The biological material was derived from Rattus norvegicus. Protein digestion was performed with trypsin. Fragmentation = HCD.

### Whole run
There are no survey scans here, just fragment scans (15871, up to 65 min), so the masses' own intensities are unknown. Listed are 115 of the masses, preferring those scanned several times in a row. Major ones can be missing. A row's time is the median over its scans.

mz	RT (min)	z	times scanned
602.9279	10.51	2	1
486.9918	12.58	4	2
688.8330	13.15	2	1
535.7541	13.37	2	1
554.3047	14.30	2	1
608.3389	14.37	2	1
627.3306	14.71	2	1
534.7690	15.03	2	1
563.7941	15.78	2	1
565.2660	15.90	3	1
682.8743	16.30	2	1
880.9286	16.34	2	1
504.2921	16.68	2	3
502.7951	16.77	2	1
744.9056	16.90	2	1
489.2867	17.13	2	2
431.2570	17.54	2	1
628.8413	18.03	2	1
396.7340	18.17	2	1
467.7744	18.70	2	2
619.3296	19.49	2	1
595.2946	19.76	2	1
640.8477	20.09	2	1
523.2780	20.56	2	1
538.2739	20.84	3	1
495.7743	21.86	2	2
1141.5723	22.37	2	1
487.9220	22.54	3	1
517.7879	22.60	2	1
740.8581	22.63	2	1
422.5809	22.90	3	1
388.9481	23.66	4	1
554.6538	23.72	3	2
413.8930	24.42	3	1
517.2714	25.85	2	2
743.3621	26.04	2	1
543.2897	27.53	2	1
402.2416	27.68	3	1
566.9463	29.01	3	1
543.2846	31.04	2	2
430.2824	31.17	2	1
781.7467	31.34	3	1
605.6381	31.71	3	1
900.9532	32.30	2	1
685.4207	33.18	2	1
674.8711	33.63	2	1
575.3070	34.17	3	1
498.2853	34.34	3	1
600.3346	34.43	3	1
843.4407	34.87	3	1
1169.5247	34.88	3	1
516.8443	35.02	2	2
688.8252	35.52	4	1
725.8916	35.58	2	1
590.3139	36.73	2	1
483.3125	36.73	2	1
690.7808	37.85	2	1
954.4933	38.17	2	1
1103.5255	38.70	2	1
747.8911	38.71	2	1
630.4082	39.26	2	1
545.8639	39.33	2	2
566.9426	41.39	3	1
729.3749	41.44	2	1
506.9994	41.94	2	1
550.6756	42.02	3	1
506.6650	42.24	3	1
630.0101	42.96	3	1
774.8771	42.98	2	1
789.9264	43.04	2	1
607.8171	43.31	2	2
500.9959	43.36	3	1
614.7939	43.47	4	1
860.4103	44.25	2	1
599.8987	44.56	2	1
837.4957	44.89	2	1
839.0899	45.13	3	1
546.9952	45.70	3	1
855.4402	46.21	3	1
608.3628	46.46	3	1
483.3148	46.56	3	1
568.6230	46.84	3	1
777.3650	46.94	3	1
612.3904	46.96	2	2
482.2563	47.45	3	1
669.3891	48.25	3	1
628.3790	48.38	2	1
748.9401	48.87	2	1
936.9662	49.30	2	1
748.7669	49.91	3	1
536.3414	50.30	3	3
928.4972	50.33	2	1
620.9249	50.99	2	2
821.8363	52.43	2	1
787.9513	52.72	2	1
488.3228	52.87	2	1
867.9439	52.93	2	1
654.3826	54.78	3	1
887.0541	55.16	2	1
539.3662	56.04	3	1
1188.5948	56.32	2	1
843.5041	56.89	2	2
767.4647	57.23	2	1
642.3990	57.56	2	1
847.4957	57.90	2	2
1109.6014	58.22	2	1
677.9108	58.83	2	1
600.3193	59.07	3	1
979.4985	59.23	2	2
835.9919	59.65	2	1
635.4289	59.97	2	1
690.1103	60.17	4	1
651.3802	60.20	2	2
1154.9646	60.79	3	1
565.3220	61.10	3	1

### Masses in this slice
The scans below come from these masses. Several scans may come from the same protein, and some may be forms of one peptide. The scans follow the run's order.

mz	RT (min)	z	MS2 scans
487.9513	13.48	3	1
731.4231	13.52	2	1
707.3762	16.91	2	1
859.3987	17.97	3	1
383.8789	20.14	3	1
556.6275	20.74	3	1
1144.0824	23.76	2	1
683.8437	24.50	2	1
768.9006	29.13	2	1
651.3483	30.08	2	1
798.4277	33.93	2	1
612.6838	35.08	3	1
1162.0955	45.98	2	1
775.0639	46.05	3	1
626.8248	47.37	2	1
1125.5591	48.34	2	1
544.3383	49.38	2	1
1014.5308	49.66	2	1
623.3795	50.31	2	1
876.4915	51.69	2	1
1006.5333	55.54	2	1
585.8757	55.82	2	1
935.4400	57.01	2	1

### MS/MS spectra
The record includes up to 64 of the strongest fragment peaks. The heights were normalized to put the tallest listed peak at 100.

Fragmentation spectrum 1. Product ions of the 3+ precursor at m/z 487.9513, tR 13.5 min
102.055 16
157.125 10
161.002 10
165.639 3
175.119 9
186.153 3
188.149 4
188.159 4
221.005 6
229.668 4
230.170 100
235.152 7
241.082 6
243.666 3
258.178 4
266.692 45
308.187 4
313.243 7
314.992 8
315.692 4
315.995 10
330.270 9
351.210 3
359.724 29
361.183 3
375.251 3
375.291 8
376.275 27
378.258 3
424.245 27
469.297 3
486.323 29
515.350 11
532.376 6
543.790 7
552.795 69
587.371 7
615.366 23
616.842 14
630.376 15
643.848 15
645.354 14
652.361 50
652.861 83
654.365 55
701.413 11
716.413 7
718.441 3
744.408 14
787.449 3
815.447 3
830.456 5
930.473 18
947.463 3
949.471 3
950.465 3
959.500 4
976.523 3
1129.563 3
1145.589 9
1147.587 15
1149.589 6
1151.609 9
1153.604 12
Best match: (tmt)-KQEEADRK(tmt) - 85% / K(tmt)QEEADRK(tmt) - 10%
Too few site-determining ions to place the modification firmly.
From: Non-muscle caldesmon (Cald1, Q62736)
Ions assigned (best match): 102.055 immonium E | 230.170 cleaved tag | 235.152 b2-NH3^2 | 243.666 b2^2 | 258.178 y2-NH3^2 | 266.692 y2^2 | 308.187 b3^2 | 315.692 y3-NH3^2 | 330.270 a1 | 351.210 y4-NH3^2 | 359.724 y4^2 | 376.275 y1 | 424.245 y5^2 | 469.297 b2-NH3 | 486.323 b2 | 515.350 y2-NH3 | 532.376 y2 | 543.790 b7^2 | 552.795 y7^2 | 587.371 a3 | 615.366 b3 | 630.376 y3-NH3 | 701.413 y4-NH3 | 716.413 a4 | 718.441 y4 | 744.408 b4 | 787.449 a5 | 815.447 b5 | 830.456 y5-NH3 | 930.473 b6 | 959.500 y6-NH3 | 976.523 y6

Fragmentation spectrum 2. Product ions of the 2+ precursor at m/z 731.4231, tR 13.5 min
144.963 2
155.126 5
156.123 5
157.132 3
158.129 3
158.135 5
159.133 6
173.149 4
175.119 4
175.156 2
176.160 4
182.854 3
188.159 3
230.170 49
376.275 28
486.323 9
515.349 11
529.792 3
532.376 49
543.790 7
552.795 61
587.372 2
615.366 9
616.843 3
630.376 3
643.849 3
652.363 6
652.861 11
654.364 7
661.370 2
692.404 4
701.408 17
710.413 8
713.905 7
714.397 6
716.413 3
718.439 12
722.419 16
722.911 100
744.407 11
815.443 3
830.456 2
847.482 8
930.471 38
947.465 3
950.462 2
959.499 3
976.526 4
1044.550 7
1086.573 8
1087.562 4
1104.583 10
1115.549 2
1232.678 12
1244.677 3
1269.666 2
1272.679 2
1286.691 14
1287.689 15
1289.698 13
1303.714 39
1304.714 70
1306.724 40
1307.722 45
Same neutral mass as scan 1, at another charge and at about the same time. Recurring here: that scan's b5, b6, b7^2, y1, y2, y4, y6 and y7^2.
Best match: (tmt)-KQEEADRK(tmt) - 95%
From: Non-muscle caldesmon (Cald1, Q62736)
Ions assigned: 230.170 cleaved tag | 376.275 y1 | 486.323 b2 | 515.349 y2-NH3 | 532.376 y2 | 543.790 b7^2 | 552.795 y7^2 | 587.372 a3 | 615.366 b3 | 630.376 y3-NH3 | 701.408 y4-NH3 | 716.413 a4 | 718.439 y4 | 722.419 prec-H2O^2 | 722.911 prec-NH3^2 | 744.407 b4 | 815.443 b5 | 830.456 y5-NH3 | 847.482 y5 | 930.471 b6 | 959.499 y6-NH3 | 976.526 y6 | 1086.573 b7 | 1087.562 y7-NH3 | 1104.583 y7

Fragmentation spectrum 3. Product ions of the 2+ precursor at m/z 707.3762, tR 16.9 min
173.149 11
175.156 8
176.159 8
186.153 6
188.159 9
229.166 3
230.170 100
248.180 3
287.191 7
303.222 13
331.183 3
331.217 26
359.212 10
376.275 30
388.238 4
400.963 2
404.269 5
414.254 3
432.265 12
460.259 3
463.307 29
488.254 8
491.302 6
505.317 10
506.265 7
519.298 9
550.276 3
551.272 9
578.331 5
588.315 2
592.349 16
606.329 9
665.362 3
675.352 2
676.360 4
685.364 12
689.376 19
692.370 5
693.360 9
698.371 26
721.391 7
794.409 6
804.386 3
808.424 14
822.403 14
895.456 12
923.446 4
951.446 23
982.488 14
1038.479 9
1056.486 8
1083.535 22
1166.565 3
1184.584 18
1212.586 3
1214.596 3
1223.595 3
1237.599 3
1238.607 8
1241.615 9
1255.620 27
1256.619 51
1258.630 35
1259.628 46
Best match: (tmt)-TTSSSEESK(tmt) - 99%
From: Pyrin domain-containing protein 3-like (LOC102556096, A0A8I6A8B1)
Ions assigned: 230.170 cleaved tag | 303.222 a1 | 331.217 b1 | 376.275 y1 | 404.269 a2 | 414.254 b2-H2O | 432.265 b2 | 463.307 y2 | 491.302 a3 | 519.298 b3 | 578.331 a4 | 588.315 b4-H2O | 592.349 y3 | 606.329 b4 | 665.362 a5 | 675.352 b5-H2O | 693.360 b5 | 698.371 prec-H2O^2 | 721.391 y4 | 794.409 a6 | 804.386 b6-H2O | 808.424 y5 | 822.403 b6 | 895.456 y6 | 923.446 a7 | 951.446 b7 | 982.488 y7 | 1038.479 b8 | 1083.535 y8

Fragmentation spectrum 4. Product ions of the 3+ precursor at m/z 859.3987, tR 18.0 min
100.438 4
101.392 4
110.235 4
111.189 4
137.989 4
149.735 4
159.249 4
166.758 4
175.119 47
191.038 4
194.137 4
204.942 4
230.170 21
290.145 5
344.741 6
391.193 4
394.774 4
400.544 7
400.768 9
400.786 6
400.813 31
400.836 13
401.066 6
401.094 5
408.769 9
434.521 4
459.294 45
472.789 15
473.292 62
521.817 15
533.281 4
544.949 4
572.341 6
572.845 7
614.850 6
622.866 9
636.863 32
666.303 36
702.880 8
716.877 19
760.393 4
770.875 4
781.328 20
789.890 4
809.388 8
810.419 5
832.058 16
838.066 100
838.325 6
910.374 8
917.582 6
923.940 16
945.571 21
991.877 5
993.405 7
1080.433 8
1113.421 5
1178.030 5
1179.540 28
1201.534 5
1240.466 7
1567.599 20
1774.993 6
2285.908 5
Best match: (tmt)-TK(tmt)QEPTEC(cam)SM(ox)EDSSTTDR - 99%
From: B-TFIID TATA-box binding protein associated factor 1 (Btaf1, F1LW16)
Ions assigned: 175.119 y1 | 230.170 cleaved tag | 290.145 y2 | 344.741 b2^2 | 391.193 y3 | 408.769 b3^2 | 473.292 b4^2 | 521.817 b5^2 | 572.341 b6^2 | 572.845 b6^2 iso1 | 636.863 b7^2 | 666.303 y6 | 716.877 b8^2 | 760.393 b9^2 | 781.328 y7 | 838.066 prec-CH4SO^3 | 910.374 y8 | 917.582 a4 | 945.571 b4 | 993.405 y9-CH4SO | 1201.534 b17^2 | 1240.466 y11-CH4SO

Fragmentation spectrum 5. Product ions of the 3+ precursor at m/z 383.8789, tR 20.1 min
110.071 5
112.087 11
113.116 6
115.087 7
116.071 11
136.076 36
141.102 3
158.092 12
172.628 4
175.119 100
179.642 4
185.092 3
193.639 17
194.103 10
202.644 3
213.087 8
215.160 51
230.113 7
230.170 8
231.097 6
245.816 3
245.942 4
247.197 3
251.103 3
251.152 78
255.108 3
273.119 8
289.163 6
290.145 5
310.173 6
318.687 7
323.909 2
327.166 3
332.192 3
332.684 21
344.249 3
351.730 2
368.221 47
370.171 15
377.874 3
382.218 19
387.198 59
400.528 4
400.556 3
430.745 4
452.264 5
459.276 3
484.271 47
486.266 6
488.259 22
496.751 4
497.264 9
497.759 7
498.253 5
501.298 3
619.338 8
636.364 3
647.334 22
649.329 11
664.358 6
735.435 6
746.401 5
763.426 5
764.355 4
Best match: (tmt)-RDYVPDR - 99%
From: YLP motif-containing protein 1 (Ylpm1, A0A0G2JYQ3)
Ions assigned: 112.087 immonium R-NH3 | 136.076 immonium Y | 158.092 y1-NH3 | 175.119 y1 | 185.092 internal PD-CO | 193.639 b1^2 | 194.103 y3^2 | 213.087 internal PD | 230.170 cleaved tag | 251.152 b2^2 | 273.119 y2-NH3 | 290.145 y2 | 332.684 b3^2 | 370.171 y3-NH3 | 377.874 prec-H2O^3 | 382.218 b4^2 | 387.198 y3 | 430.745 b5^2 | 484.271 b2-NH3 | 486.266 y4 | 488.259 b6^2 | 501.298 b2 | 636.364 a3 | 647.334 b3-NH3 | 649.329 y5 | 664.358 b3 | 735.435 a4 | 746.401 b4-NH3 | 763.426 b4 | 764.355 y6

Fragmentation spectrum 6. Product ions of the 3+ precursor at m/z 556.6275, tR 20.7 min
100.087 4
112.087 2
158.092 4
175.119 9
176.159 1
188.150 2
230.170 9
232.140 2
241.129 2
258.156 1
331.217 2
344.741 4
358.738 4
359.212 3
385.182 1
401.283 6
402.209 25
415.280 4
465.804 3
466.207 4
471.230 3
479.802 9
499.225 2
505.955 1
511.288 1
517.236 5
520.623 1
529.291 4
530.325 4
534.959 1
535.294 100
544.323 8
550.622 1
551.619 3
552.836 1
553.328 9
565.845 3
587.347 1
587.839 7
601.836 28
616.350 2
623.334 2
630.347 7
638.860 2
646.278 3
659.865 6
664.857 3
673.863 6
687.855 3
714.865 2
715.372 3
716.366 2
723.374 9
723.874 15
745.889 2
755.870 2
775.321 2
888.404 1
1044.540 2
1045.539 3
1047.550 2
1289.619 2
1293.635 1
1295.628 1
Best match: (tmt)-EK(tmt)IEEN(deam)GSM(ox)R - 99%
From: Major urinary protein (P02761)
Ions assigned: 112.087 immonium R-NH3 | 158.092 y1-NH3 | 175.119 y1 | 230.170 cleaved tag | 258.156 y2-CH4SO | 331.217 a1 | 358.738 b2^2 | 359.212 b1 | 402.209 y4-CH4SO | 415.280 b3^2 | 466.207 y4 | 479.802 b4^2 | 517.236 y5-CH4SO | 535.294 prec-CH4SO^3 | 544.323 b5^2 | 550.622 prec-H2O^3 | 601.836 b6^2 | 630.347 b7^2 | 646.278 y6-CH4SO | 664.857 b8-H2O^2 | 673.863 b8^2 | 775.321 y7-CH4SO | 888.404 y8-CH4SO

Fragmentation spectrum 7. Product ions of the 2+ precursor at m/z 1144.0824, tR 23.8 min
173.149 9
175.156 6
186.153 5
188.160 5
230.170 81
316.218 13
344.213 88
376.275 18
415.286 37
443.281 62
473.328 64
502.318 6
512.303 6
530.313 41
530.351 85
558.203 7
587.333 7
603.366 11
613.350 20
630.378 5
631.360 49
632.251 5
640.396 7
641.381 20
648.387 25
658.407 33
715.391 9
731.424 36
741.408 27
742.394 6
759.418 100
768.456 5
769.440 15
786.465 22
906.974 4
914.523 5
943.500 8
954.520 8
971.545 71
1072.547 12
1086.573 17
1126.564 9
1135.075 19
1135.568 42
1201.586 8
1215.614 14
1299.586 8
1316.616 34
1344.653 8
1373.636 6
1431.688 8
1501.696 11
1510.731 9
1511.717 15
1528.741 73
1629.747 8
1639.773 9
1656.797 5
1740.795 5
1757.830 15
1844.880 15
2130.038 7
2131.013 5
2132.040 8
Best match: (tmt)-NVSTQPSEEDGQQQGPK(tmt) - 99%
From: Pyrin domain-containing protein 3-like (LOC102556096, A0A8I6A8B1)
Ions assigned: 230.170 cleaved tag | 316.218 a1 | 344.213 b1 | 376.275 y1 | 415.286 a2 | 443.281 b2 | 473.328 y2 | 502.318 a3 | 512.303 b3-H2O | 530.313 b3 | 530.351 y3 | 558.203 internal PSEED | 603.366 a4 | 613.350 b4-H2O | 631.360 b4 | 640.396 y4-H2O | 641.381 y4-NH3 | 658.407 y4 | 731.424 a5 | 741.408 b5-H2O | 742.394 b5-NH3 | 759.418 b5 | 769.440 y5-NH3 | 786.465 y5 | 914.523 y6 | 943.500 b7 | 954.520 y7-NH3 | 971.545 y7 | 1072.547 b8 | 1086.573 y8 | 1135.075 prec-H2O^2 | 1135.568 prec-NH3^2 | 1201.586 b9 | 1215.614 y9 | 1299.586 b10-NH3 | 1316.616 b10 | 1344.653 y10 | 1373.636 b11 | 1431.688 y11 | 1501.696 b12 | 1510.731 y12-H2O | 1511.717 y12-NH3 | 1528.741 y12 | 1629.747 b13 | 1639.773 y13-NH3 | 1656.797 y13 | 1740.795 b14-NH3 | 1844.880 y15

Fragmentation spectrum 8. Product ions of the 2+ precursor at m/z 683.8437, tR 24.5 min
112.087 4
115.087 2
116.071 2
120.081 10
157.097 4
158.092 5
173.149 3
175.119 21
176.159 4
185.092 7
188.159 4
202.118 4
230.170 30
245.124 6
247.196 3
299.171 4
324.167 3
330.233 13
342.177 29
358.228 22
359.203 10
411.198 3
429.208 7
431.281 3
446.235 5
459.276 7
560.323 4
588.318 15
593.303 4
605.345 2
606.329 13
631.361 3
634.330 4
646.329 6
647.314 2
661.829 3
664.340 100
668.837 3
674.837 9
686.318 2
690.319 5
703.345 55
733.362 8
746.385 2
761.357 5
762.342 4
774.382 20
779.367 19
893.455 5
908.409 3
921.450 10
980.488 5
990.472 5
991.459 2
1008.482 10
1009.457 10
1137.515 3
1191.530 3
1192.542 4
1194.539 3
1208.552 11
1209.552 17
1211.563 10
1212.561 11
Best match: (tmt)-QTEN(deam)AFSPSR - 99%
From: Non-muscle caldesmon (Cald1, Q62736)
Ions assigned: 112.087 immonium R-NH3 | 120.081 immonium F | 157.097 internal SP-CO | 158.092 y1-NH3 | 175.119 y1 | 185.092 internal SP | 230.170 cleaved tag | 245.124 y2-NH3 | 330.233 a1 | 342.177 y3-NH3 | 358.228 b1 | 359.203 y3 | 429.208 y4-NH3 | 431.281 a2 | 446.235 y4 | 459.276 b2 | 560.323 a3 | 588.318 b3 | 593.303 y5 | 646.329 y6-H2O | 647.314 y6-NH3 | 664.340 y6 | 674.837 prec-H2O^2 | 686.318 b4-NH3 | 703.345 b4 | 746.385 a5 | 761.357 y7-H2O | 762.342 y7-NH3 | 774.382 b5 | 779.367 y7 | 893.455 a6 | 908.409 y8 | 921.450 b6 | 980.488 a7 | 990.472 b7-H2O | 991.459 b7-NH3 | 1008.482 b7 | 1009.457 y9

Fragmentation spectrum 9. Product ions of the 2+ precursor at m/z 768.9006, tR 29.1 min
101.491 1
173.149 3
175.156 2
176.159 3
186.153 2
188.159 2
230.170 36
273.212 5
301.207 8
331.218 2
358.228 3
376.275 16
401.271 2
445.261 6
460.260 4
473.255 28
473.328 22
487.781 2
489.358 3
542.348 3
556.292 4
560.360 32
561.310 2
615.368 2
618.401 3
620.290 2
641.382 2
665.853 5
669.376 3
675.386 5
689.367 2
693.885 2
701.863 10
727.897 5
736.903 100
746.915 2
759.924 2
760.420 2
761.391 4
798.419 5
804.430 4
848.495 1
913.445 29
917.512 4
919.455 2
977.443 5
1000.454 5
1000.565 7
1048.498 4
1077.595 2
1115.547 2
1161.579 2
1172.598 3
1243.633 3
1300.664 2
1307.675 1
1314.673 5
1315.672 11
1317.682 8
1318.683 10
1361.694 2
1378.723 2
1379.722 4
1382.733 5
Best match: (tmt)-AGDM(ox)LEDSPK(tmt) - 99%
From: Hepatoma-derived growth factor (Hdgf, Q8VHK7)
Ions assigned: 230.170 cleaved tag | 273.212 a1 | 301.207 b1 | 358.228 b2 | 376.275 y1 | 445.261 a3 | 473.255 b3 | 473.328 y2 | 542.348 y3-H2O | 556.292 b4-CH4SO | 560.360 y3 | 620.290 b4 | 669.376 b5-CH4SO | 675.386 y4 | 736.903 prec-CH4SO^2 | 798.419 b6-CH4SO | 804.430 y5 | 913.445 b7-CH4SO | 917.512 y6 | 977.443 b7 | 1172.598 y9-CH4SO

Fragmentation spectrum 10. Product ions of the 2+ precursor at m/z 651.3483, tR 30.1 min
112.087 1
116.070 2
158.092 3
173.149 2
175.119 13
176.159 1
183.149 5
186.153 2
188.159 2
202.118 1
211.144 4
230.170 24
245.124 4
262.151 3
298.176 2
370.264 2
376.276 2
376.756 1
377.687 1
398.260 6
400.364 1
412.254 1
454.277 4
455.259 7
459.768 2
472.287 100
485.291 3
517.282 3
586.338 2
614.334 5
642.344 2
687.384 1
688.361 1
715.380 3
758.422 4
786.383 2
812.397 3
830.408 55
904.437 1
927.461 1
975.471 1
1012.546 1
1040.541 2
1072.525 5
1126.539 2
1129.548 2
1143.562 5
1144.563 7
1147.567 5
Best match: (tmt)-PASETDPLSR - 99%
From: E3 ubiquitin-protein ligase RNF114 (Rnf114, Q6J2U6)
Ions assigned: 112.087 immonium R-NH3 | 158.092 y1-NH3 | 175.119 y1 | 183.149 internal PL-CO | 211.144 internal PL | 230.170 cleaved tag | 245.124 y2-NH3 | 262.151 y2 | 298.176 internal PLS | 370.264 a2 | 398.260 b2 | 454.277 y4-H2O | 455.259 y4-NH3 | 472.287 y4 | 485.291 b3 | 586.338 a4 | 614.334 b4 | 642.344 prec-H2O^2 | 687.384 a5 | 688.361 y6 | 715.380 b5 | 812.397 b6-H2O | 830.408 b6 | 904.437 y8 | 927.461 b7 | 975.471 y9 | 1012.546 a8 | 1040.541 b8

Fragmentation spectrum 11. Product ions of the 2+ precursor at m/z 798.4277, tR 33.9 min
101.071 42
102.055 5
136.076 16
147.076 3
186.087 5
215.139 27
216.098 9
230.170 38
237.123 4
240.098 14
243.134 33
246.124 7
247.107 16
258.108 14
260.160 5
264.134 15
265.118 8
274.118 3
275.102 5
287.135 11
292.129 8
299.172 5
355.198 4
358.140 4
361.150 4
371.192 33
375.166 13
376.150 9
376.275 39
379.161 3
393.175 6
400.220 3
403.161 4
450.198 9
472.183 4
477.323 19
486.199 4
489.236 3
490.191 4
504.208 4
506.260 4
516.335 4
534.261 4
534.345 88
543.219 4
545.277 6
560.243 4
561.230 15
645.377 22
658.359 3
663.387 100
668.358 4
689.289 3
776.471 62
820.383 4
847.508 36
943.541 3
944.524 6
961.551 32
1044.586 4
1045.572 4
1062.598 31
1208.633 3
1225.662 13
Best match: LEQYTNAIEGTK(tmt) - 99%
From: Non-muscle caldesmon (Cald1, Q62736)
Ions assigned: 101.071 immonium Q | 102.055 immonium E | 136.076 immonium Y | 186.087 internal NA | 215.139 a2 | 216.098 internal TN | 230.170 cleaved tag | 237.123 internal YT-CO | 240.098 internal EQ-H2O | 243.134 b2 | 247.107 internal YT-H2O | 258.108 internal EQ | 264.134 internal QY-CO | 265.118 internal YT | 287.135 internal TNA | 292.129 internal QY | 299.172 internal NAI | 361.150 internal YTN-H2O | 371.192 b3 | 375.166 internal QYT-H2O | 376.275 y1 | 379.161 internal YTN | 393.175 internal QYT | 400.220 internal TNAI | 450.198 internal YTNA | 477.323 y2 | 506.260 a4 | 516.335 y3-H2O | 534.261 b4 | 534.345 y3 | 645.377 y4-H2O | 663.387 y4 | 668.358 y10-H2O^2 | 776.471 y5 | 820.383 b7 | 847.508 y6 | 943.541 y7-H2O | 944.524 y7-NH3 | 961.551 y7 | 1044.586 y8-H2O | 1045.572 y8-NH3 | 1062.598 y8 | 1208.633 y9-NH3 | 1225.662 y9

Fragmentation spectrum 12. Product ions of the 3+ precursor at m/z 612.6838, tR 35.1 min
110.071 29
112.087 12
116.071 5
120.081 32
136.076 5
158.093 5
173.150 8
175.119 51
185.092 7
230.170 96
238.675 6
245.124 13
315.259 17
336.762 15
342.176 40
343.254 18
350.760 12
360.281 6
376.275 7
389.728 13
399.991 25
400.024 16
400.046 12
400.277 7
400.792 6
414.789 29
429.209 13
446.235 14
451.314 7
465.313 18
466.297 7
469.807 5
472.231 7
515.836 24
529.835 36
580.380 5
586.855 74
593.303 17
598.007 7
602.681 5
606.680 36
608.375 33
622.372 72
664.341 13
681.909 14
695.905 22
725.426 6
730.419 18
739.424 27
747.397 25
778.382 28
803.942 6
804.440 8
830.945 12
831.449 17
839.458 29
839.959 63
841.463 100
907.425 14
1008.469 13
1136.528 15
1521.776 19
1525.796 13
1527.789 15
Relative to scan 8, the neutral mass is about 469.36 Da heavier. The peaks in common include scan 8's y1, y4, y5 and y6.
Best match: (tmt)-LK(tmt)QTENAFSPSR - 99%
From: Non-muscle caldesmon (Cald1, Q62736)
Ions assigned: 112.087 immonium R-NH3 | 120.081 immonium F | 158.093 y1-NH3 | 175.119 y1 | 185.092 internal SP | 230.170 cleaved tag | 245.124 y2-NH3 | 315.259 a1 | 342.176 y3-NH3 | 343.254 b1 | 350.760 b2^2 | 414.789 b3^2 | 429.209 y4-NH3 | 446.235 y4 | 465.313 b4^2 | 529.835 b5^2 | 586.855 b6^2 | 593.303 y5 | 606.680 prec-H2O^3 | 622.372 b7^2 | 664.341 y6 | 695.905 b8^2 | 730.419 b9-H2O^2 | 739.424 b9^2 | 747.397 y11^2 | 778.382 y7 | 907.425 y8 | 1008.469 y9 | 1136.528 y10

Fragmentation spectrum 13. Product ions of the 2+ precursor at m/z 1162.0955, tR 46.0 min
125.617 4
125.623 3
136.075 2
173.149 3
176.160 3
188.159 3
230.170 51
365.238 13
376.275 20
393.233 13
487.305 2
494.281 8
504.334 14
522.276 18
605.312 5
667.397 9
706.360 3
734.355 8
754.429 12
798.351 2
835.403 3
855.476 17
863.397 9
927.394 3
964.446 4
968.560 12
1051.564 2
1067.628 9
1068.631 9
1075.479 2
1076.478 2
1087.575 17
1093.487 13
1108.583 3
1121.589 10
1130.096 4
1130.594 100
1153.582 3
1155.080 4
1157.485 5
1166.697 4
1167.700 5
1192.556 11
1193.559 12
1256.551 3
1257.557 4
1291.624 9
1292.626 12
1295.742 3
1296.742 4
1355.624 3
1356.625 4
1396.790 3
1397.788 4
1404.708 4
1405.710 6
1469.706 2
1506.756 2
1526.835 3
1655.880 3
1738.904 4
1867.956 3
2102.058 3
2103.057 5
Best match: (tmt)-YEM(ox)EETEVVITSYQK(tmt) - 99%
From: Non-muscle caldesmon (Cald1, Q62736)
Ions assigned: 136.075 immonium Y | 230.170 cleaved tag | 365.238 a1 | 376.275 y1 | 393.233 b1 | 487.305 y2-NH3 | 494.281 a2 | 504.334 y2 | 522.276 b2 | 605.312 b3-CH4SO | 667.397 y3 | 734.355 b4-CH4SO | 754.429 y4 | 798.351 b4 | 855.476 y5 | 863.397 b5-CH4SO | 927.394 b5 | 964.446 b6-CH4SO | 968.560 y6 | 1067.628 y7 | 1068.631 y7 iso1 | 1093.487 b7-CH4SO | 1130.096 prec-CH4SO^2 | 1153.582 prec-NH3^2 | 1157.485 b7 | 1166.697 y8 | 1167.700 y8 iso1 | 1192.556 b8-CH4SO | 1193.559 b8-CH4SO iso1 | 1256.551 b8 | 1257.557 b8 iso1 | 1291.624 b9-CH4SO | 1292.626 b9-CH4SO iso1 | 1295.742 y9 | 1296.742 y9 iso1 | 1355.624 b9 | 1356.625 b9 iso1 | 1396.790 y10 | 1397.788 y10 iso1 | 1404.708 b10-CH4SO | 1405.710 b10-CH4SO iso1

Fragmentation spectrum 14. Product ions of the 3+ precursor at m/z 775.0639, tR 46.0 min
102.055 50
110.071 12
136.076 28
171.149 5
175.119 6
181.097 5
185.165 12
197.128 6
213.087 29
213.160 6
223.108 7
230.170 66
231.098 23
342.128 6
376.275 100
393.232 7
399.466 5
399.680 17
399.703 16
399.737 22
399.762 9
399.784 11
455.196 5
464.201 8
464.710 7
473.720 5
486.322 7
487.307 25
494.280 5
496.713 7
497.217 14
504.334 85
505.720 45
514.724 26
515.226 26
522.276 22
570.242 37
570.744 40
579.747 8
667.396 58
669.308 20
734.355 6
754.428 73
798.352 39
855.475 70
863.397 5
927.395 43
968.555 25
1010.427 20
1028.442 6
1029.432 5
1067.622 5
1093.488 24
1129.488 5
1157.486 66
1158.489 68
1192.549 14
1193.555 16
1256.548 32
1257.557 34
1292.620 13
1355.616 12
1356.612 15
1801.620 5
The same neutral mass as scan 13, at another charge and at about the same time. The peaks in common include that scan's b9, y1, y2, y3, y4, y5, y6 and y7.
Best match: (tmt)-YEM(ox)EETEVVITSYQK(tmt) - 99%
From: Non-muscle caldesmon (Cald1, Q62736)
Ions assigned: 102.055 immonium E | 136.076 immonium Y | 185.165 internal VI-CO | 213.087 internal ET-H2O | 213.160 internal VI | 230.170 cleaved tag | 231.098 internal ET | 376.275 y1 | 393.232 b1 | 486.322 y2-H2O | 487.307 y2-NH3 | 494.280 a2 | 504.334 y2 | 522.276 b2 | 667.396 y3 | 669.308 b3 | 734.355 b4-CH4SO | 754.428 y4 | 798.352 b4 | 855.475 y5 | 863.397 b5-CH4SO | 927.395 b5 | 968.555 y6 | 1010.427 b6-H2O | 1028.442 b6 | 1067.622 y7 | 1093.488 b7-CH4SO | 1129.488 a7 | 1157.486 b7 | 1158.489 b7 iso1 | 1192.549 b8-CH4SO | 1193.555 b8-CH4SO iso1 | 1256.548 b8 | 1257.557 b8 iso1 | 1355.616 b9 | 1356.612 b9 iso1

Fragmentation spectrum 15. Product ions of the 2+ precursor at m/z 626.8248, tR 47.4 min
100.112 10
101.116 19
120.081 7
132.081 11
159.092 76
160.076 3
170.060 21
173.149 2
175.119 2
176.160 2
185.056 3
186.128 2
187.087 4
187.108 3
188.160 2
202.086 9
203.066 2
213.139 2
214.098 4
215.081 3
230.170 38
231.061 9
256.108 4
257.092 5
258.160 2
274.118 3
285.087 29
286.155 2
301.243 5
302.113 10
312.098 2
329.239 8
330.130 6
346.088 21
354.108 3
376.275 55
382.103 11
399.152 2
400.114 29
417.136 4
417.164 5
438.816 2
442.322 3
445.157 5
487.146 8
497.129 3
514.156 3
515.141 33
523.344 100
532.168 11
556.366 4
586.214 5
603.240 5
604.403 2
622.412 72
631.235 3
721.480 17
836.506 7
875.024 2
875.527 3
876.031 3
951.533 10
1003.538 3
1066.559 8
Best match: WDDDVVFK(tmt) - 99%
From: Spliceosome-associated protein CWC15 homolog (Cwc15, Q5BJP2)
Ions assigned: 120.081 immonium F | 159.092 immonium W | 203.066 internal DD-CO | 230.170 cleaved tag | 231.061 internal DD | 274.118 a2 | 302.113 b2 | 330.130 internal DDV | 346.088 internal DDD | 376.275 y1 | 417.136 b3 | 445.157 internal DDDV | 514.156 b4-H2O | 523.344 y2 | 532.168 b4 | 603.240 a5 | 604.403 y3-H2O | 622.412 y3 | 631.235 b5 | 721.480 y4 | 836.506 y5 | 951.533 y6 | 1066.559 y7

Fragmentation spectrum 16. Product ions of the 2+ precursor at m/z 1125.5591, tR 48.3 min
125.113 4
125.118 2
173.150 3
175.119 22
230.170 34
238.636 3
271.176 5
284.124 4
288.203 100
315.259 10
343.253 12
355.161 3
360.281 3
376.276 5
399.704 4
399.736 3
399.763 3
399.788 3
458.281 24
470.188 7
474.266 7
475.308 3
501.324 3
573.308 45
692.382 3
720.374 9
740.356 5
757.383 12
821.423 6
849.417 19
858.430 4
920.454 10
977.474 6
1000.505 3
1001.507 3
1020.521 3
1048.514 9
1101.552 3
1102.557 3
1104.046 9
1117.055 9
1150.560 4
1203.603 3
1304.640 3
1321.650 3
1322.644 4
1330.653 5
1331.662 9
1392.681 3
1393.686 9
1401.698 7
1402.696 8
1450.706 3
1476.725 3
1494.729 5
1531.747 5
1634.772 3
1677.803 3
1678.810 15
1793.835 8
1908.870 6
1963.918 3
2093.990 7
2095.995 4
Best match: (tmt)-LDDFEAGATTAATPGEADLR - 99%
From: FAS-associated death domain protein (Fadd, Q8R2E7)
Ions assigned: 175.119 y1 | 230.170 cleaved tag | 271.176 y2-NH3 | 284.124 internal PGE | 288.203 y2 | 315.259 a1 | 343.253 b1 | 355.161 internal PGEA | 458.281 b2 | 470.188 internal PGEAD | 474.266 y4 | 573.308 b3 | 692.382 a4 | 720.374 b4 | 740.356 y7-NH3 | 757.383 y7 | 821.423 a5 | 849.417 b5 | 858.430 y8 | 920.454 b6 | 977.474 b7 | 1000.505 y10 | 1001.507 y10 iso1 | 1020.521 a8 | 1048.514 b8 | 1101.552 y11 | 1102.557 y11 iso1 | 1321.650 b11 | 1322.644 b11 iso1 | 1330.653 y14 | 1392.681 b12 | 1401.698 y15 | 1402.696 y15 iso1 | 1677.803 y17

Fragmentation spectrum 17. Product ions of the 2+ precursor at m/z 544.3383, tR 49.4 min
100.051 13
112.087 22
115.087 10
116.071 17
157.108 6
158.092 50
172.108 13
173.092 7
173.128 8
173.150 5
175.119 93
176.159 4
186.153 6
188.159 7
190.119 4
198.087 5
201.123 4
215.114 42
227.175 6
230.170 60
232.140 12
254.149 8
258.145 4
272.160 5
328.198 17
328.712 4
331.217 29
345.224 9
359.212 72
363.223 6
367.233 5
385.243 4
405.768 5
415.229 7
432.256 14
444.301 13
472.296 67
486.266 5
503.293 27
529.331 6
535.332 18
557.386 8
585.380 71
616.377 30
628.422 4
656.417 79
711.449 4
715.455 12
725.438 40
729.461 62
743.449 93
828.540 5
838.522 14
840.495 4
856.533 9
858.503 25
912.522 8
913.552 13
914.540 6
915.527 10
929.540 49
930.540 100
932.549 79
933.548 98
Best match: (tmt)-ELLASLGR - 99%
From: FAS-associated death domain protein (Fadd, Q8R2E7)
Ions assigned: 112.087 immonium R-NH3 | 157.108 y1-H2O | 158.092 y1-NH3 | 173.128 internal SL-CO | 175.119 y1 | 201.123 internal SL | 215.114 y2-NH3 | 227.175 internal LL | 230.170 cleaved tag | 232.140 y2 | 254.149 internal LAS-H2O | 258.145 internal SLG | 272.160 internal LAS | 328.198 y3-NH3 | 331.217 a1 | 345.224 y3 | 359.212 b1 | 385.243 internal LLAS | 415.229 y4-NH3 | 432.256 y4 | 444.301 a2 | 472.296 b2 | 486.266 y5-NH3 | 503.293 y5 | 535.332 prec-H2O^2 | 557.386 a3 | 585.380 b3 | 616.377 y6 | 628.422 a4 | 656.417 b4 | 711.449 y7-H2O | 715.455 a5 | 725.438 b5-H2O | 729.461 y7 | 743.449 b5 | 828.540 a6 | 838.522 b6-H2O | 856.533 b6 | 913.552 b7

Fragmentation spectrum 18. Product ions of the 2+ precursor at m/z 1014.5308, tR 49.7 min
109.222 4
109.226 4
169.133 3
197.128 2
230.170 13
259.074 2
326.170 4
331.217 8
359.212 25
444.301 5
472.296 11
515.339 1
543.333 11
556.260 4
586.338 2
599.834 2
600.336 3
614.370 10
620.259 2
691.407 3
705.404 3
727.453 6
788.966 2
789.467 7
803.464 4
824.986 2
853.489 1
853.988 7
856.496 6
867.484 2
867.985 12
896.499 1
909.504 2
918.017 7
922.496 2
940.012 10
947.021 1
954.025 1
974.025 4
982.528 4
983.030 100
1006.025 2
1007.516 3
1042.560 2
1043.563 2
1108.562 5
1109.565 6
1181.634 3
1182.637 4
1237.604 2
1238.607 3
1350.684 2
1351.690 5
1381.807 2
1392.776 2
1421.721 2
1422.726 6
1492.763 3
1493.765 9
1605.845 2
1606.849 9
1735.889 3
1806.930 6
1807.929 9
Best match: (tmt)-EIAALEGERPLPVEM(ox)E - 98%
From: Hepatoma-derived growth factor (Hdgf, Q8VHK7)
Ions assigned: 230.170 cleaved tag | 326.170 internal PVE | 331.217 a1 | 359.212 b1 | 444.301 a2 | 472.296 b2 | 515.339 a3 | 543.333 b3 | 556.260 y5-CH4SO | 599.834 b9^2 | 600.336 b9^2 iso1 | 614.370 b4 | 620.259 y5 | 727.453 b5 | 856.496 b6 | 867.484 b14^2 | 922.496 y8-CH4SO | 982.528 prec-CH4SO^2 | 1042.560 b8 | 1043.563 b8 iso1 | 1108.562 y10-CH4SO | 1109.565 y10-CH4SO iso1 | 1181.634 b9-NH3 | 1182.637 b9-NH3 iso1 | 1237.604 y11-CH4SO | 1350.684 y12-CH4SO | 1421.721 y13-CH4SO | 1492.763 y14-CH4SO | 1605.845 y15-CH4SO

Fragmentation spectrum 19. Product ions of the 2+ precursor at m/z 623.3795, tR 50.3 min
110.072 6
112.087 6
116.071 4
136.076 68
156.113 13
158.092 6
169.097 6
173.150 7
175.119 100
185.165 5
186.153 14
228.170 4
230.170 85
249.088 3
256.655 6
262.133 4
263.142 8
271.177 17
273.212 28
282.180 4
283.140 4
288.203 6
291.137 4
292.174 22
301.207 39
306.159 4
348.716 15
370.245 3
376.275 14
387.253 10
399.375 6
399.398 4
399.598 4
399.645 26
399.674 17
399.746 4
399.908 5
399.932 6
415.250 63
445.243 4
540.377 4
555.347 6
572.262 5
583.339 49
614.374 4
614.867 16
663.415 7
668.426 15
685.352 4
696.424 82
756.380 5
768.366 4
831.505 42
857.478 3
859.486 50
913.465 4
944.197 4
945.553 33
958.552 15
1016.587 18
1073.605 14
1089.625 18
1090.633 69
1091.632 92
Best match: (tmt)-ANPALYVLR - 99%
From: Pre-mRNA-processing-splicing factor 8 (Prpf8, G3V6H2)
Ions assigned: 112.087 immonium R-NH3 | 136.076 immonium Y | 158.092 y1-NH3 | 169.097 internal PA | 175.119 y1 | 230.170 cleaved tag | 271.177 y2-NH3 | 273.212 a1 | 282.180 internal PAL | 283.140 internal NPA | 288.203 y2 | 301.207 b1 | 370.245 y3-NH3 | 387.253 a2 | 415.250 b2 | 445.243 internal PALY | 555.347 a4 | 583.339 b4 | 614.374 prec-H2O^2 | 614.867 prec-NH3^2 | 663.415 y5 | 668.426 a5 | 696.424 b5 | 831.505 y7 | 859.486 b6 | 945.553 y8 | 958.552 b7

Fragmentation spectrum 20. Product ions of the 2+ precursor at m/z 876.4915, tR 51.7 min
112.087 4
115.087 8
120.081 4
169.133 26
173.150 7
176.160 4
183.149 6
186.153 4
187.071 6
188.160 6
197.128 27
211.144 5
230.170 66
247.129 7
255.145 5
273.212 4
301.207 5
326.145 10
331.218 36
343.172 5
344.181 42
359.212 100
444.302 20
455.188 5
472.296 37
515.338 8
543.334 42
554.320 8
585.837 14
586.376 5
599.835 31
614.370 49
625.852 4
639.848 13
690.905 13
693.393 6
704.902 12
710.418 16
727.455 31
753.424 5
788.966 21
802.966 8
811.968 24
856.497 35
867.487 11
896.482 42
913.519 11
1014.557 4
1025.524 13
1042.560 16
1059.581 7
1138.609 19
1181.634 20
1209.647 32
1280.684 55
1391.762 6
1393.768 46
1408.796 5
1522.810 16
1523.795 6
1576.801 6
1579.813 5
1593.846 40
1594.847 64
Against scan 18, this peptide measures about 276.08 Da lighter. Recurring here: scan 18's b1, b2, b3, b4, b5, b6, b8 and b9^2. Moved by the same mass: that scan's y5 to 344.181 (y3 here).
Best match: (tmt)-EIAALEGERPLPVE - 99%
From: Hepatoma-derived growth factor (Hdgf, Q8VHK7)
Ions assigned: 112.087 immonium R-NH3 | 169.133 internal PV-CO | 183.149 internal PL-CO | 187.071 internal EG | 197.128 internal PV | 211.144 internal PL | 230.170 cleaved tag | 247.129 y2 | 331.218 a1 | 343.172 internal GER | 344.181 y3 | 359.212 b1 | 444.302 a2 | 472.296 b2 | 515.338 a3 | 543.334 b3 | 554.320 y5 | 586.376 a4 | 599.835 b9^2 | 614.370 b4 | 639.848 b10-NH3^2 | 693.393 y6-NH3 | 704.902 b11^2 | 710.418 y6 | 727.455 b5 | 753.424 b12^2 | 802.966 b13^2 | 856.497 b6 | 867.487 prec-H2O^2 | 896.482 y8 | 913.519 b7 | 1025.524 y9 | 1042.560 b8 | 1138.609 y10 | 1181.634 b9-NH3 | 1209.647 y11 | 1280.684 y12 | 1391.762 b11-NH3 | 1393.768 y13 | 1408.796 b11

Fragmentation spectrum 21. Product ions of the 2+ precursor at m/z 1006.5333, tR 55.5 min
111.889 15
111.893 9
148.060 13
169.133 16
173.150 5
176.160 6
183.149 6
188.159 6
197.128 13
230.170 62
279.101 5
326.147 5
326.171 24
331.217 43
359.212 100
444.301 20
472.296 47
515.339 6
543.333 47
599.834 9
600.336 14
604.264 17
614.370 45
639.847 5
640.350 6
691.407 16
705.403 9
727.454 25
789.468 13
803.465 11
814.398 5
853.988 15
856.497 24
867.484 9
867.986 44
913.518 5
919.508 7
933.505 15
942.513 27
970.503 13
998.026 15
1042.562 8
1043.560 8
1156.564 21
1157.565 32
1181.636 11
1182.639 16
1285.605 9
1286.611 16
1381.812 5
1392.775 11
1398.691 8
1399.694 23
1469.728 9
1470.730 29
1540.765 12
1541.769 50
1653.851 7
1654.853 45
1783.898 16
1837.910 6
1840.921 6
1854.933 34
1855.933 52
Against scan 18, this peptide measures about 15.99 Da lighter. Shared peaks include scan 18's b2, b3, b4, b5, b6, b8, b9^2 and b14^2. Shifted by that mass: that scan's y5 to 604.264.
Best match: (tmt)-EIAALEGERPLPVEME - 99%
From: Hepatoma-derived growth factor (Hdgf, Q8VHK7)
Ions assigned: 148.060 y1 | 169.133 internal PV-CO | 197.128 internal PV | 230.170 cleaved tag | 279.101 y2 | 326.171 internal PVE | 331.217 a1 | 359.212 b1 | 444.301 a2 | 472.296 b2 | 515.339 a3 | 543.333 b3 | 599.834 b9^2 | 604.264 y5 | 614.370 b4 | 639.847 b10-NH3^2 | 640.350 b10-NH3^2 iso1 | 727.454 b5 | 814.398 y7 | 856.497 b6 | 867.484 b14^2 | 913.518 b7 | 970.503 y8 | 998.026 prec-NH3^2 | 1042.562 b8 | 1043.560 b8 iso1 | 1156.564 y10 | 1181.636 b9-NH3 | 1285.605 y11 | 1398.691 y12 | 1469.728 y13 | 1540.765 y14 | 1653.851 y15

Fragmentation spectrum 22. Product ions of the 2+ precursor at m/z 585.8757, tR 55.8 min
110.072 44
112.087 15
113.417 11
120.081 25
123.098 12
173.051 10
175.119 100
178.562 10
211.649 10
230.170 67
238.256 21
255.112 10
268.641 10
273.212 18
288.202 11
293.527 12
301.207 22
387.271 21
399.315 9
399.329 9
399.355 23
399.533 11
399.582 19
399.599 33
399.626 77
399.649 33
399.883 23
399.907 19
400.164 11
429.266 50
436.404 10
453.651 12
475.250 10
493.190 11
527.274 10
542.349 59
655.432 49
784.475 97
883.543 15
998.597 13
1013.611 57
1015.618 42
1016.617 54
Best match: (tmt)-AQILEVLR - 99%
From: NCK-associated protein 5-like (Nckap5l, A0A0G2K5W1)
Ions assigned: 112.087 immonium R-NH3 | 175.119 y1 | 230.170 cleaved tag | 273.212 a1 | 288.202 y2 | 301.207 b1 | 387.271 y3 | 429.266 b2 | 542.349 b3 | 655.432 b4 | 784.475 b5 | 883.543 b6

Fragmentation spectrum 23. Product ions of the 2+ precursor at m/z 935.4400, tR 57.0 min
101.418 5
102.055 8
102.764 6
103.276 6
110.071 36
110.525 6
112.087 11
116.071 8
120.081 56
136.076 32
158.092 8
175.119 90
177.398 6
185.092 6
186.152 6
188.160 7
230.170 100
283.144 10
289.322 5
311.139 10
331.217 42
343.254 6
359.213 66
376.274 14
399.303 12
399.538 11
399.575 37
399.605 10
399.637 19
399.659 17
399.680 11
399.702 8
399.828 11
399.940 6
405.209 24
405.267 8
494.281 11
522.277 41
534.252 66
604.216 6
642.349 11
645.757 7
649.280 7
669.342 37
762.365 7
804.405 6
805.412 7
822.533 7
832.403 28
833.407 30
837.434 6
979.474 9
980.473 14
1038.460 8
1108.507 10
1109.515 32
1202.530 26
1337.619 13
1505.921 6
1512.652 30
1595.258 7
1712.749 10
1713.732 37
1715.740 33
Best match: (tmt)-EYFYFELDETER - 99%
From: Serine/threonine-protein phosphatase 1 regulatory subunit 10 (Ppp1r10, O55000)
Ions assigned: 102.055 immonium E | 112.087 immonium R-NH3 | 120.081 immonium F | 136.076 immonium Y | 158.092 y1-NH3 | 175.119 y1 | 230.170 cleaved tag | 283.144 internal YF-CO | 311.139 internal YF | 331.217 a1 | 359.213 b1 | 405.209 y3 | 494.281 a2 | 522.277 b2 | 534.252 y4 | 649.280 y5 | 669.342 b3 | 762.365 y6 | 832.403 b4 | 833.407 b4 iso1 | 979.474 b5 | 1038.460 y8 | 1108.507 b6

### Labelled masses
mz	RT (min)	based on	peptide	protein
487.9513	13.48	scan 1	(tmt)-KQEEADRK(tmt) (site uncertain)	Cald1
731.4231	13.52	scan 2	(tmt)-KQEEADRK(tmt)	Cald1
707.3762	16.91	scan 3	(tmt)-TTSSSEESK(tmt)	Pyrin domain-containing protein 3-like (A0A8I6A8B1)
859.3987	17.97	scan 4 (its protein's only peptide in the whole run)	(tmt)-TK(tmt)QEPTEC(cam)SM(ox)EDSSTTDR	Btaf1 (rests on one peptide)
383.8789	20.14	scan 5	(tmt)-RDYVPDR	Ylpm1
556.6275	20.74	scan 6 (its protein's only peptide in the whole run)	(tmt)-EK(tmt)IEEN(deam)GSM(ox)R	Major urinary protein (P02761) (rests on one peptide)
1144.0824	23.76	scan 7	(tmt)-NVSTQPSEEDGQQQGPK(tmt)	Pyrin domain-containing protein 3-like (A0A8I6A8B1)
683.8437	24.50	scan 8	(tmt)-QTEN(deam)AFSPSR	Cald1
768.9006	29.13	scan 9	(tmt)-AGDM(ox)LEDSPK(tmt)	Hdgf
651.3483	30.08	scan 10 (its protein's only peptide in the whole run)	(tmt)-PASETDPLSR	Rnf114 (rests on one peptide)
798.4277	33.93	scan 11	LEQYTNAIEGTK(tmt)	Cald1
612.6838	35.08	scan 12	(tmt)-LK(tmt)QTENAFSPSR	Cald1
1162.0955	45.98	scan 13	(tmt)-YEM(ox)EETEVVITSYQK(tmt)	Cald1
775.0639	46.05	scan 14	(tmt)-YEM(ox)EETEVVITSYQK(tmt)	Cald1
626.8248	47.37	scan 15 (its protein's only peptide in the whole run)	WDDDVVFK(tmt)	Cwc15 (rests on one peptide)
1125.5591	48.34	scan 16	(tmt)-LDDFEAGATTAATPGEADLR	Fadd
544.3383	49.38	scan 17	(tmt)-ELLASLGR	Fadd
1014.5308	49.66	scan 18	(tmt)-EIAALEGERPLPVEM(ox)E	Hdgf
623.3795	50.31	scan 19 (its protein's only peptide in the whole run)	(tmt)-ANPALYVLR	Prpf8 (rests on one peptide)
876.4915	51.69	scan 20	(tmt)-EIAALEGERPLPVE	Hdgf
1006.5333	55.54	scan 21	(tmt)-EIAALEGERPLPVEME	Hdgf
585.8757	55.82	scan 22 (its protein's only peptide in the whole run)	(tmt)-AQILEVLR	Nckap5l (rests on one peptide)
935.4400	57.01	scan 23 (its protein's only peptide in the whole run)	(tmt)-EYFYFELDETER	Ppp1r10 (rests on one peptide)

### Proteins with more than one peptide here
- Scans 1, 2, 8, 11, 12, 13 and 14: 5 peptides of Non-muscle caldesmon (Cald1, Q62736). These scans cover residues 154-168, 241-252, 326-333 and 417-428 of its 531 residues.
- Scans 3 and 7: 2 peptides of Pyrin domain-containing protein 3-like (LOC102556096, A0A8I6A8B1). These scans cover residues 119-127 and 637-653 of its 865 residues.
- Scans 9, 18, 20 and 21: 3 peptides of Hepatoma-derived growth factor (Hdgf, Q8VHK7). These scans cover residues 158-167 and 181-196 of its 237 residues.
- Scans 16 and 17: 2 peptides of FAS-associated death domain protein (Fadd, Q8R2E7). These scans cover residues 65-72 and 79-98 of its 208 residues.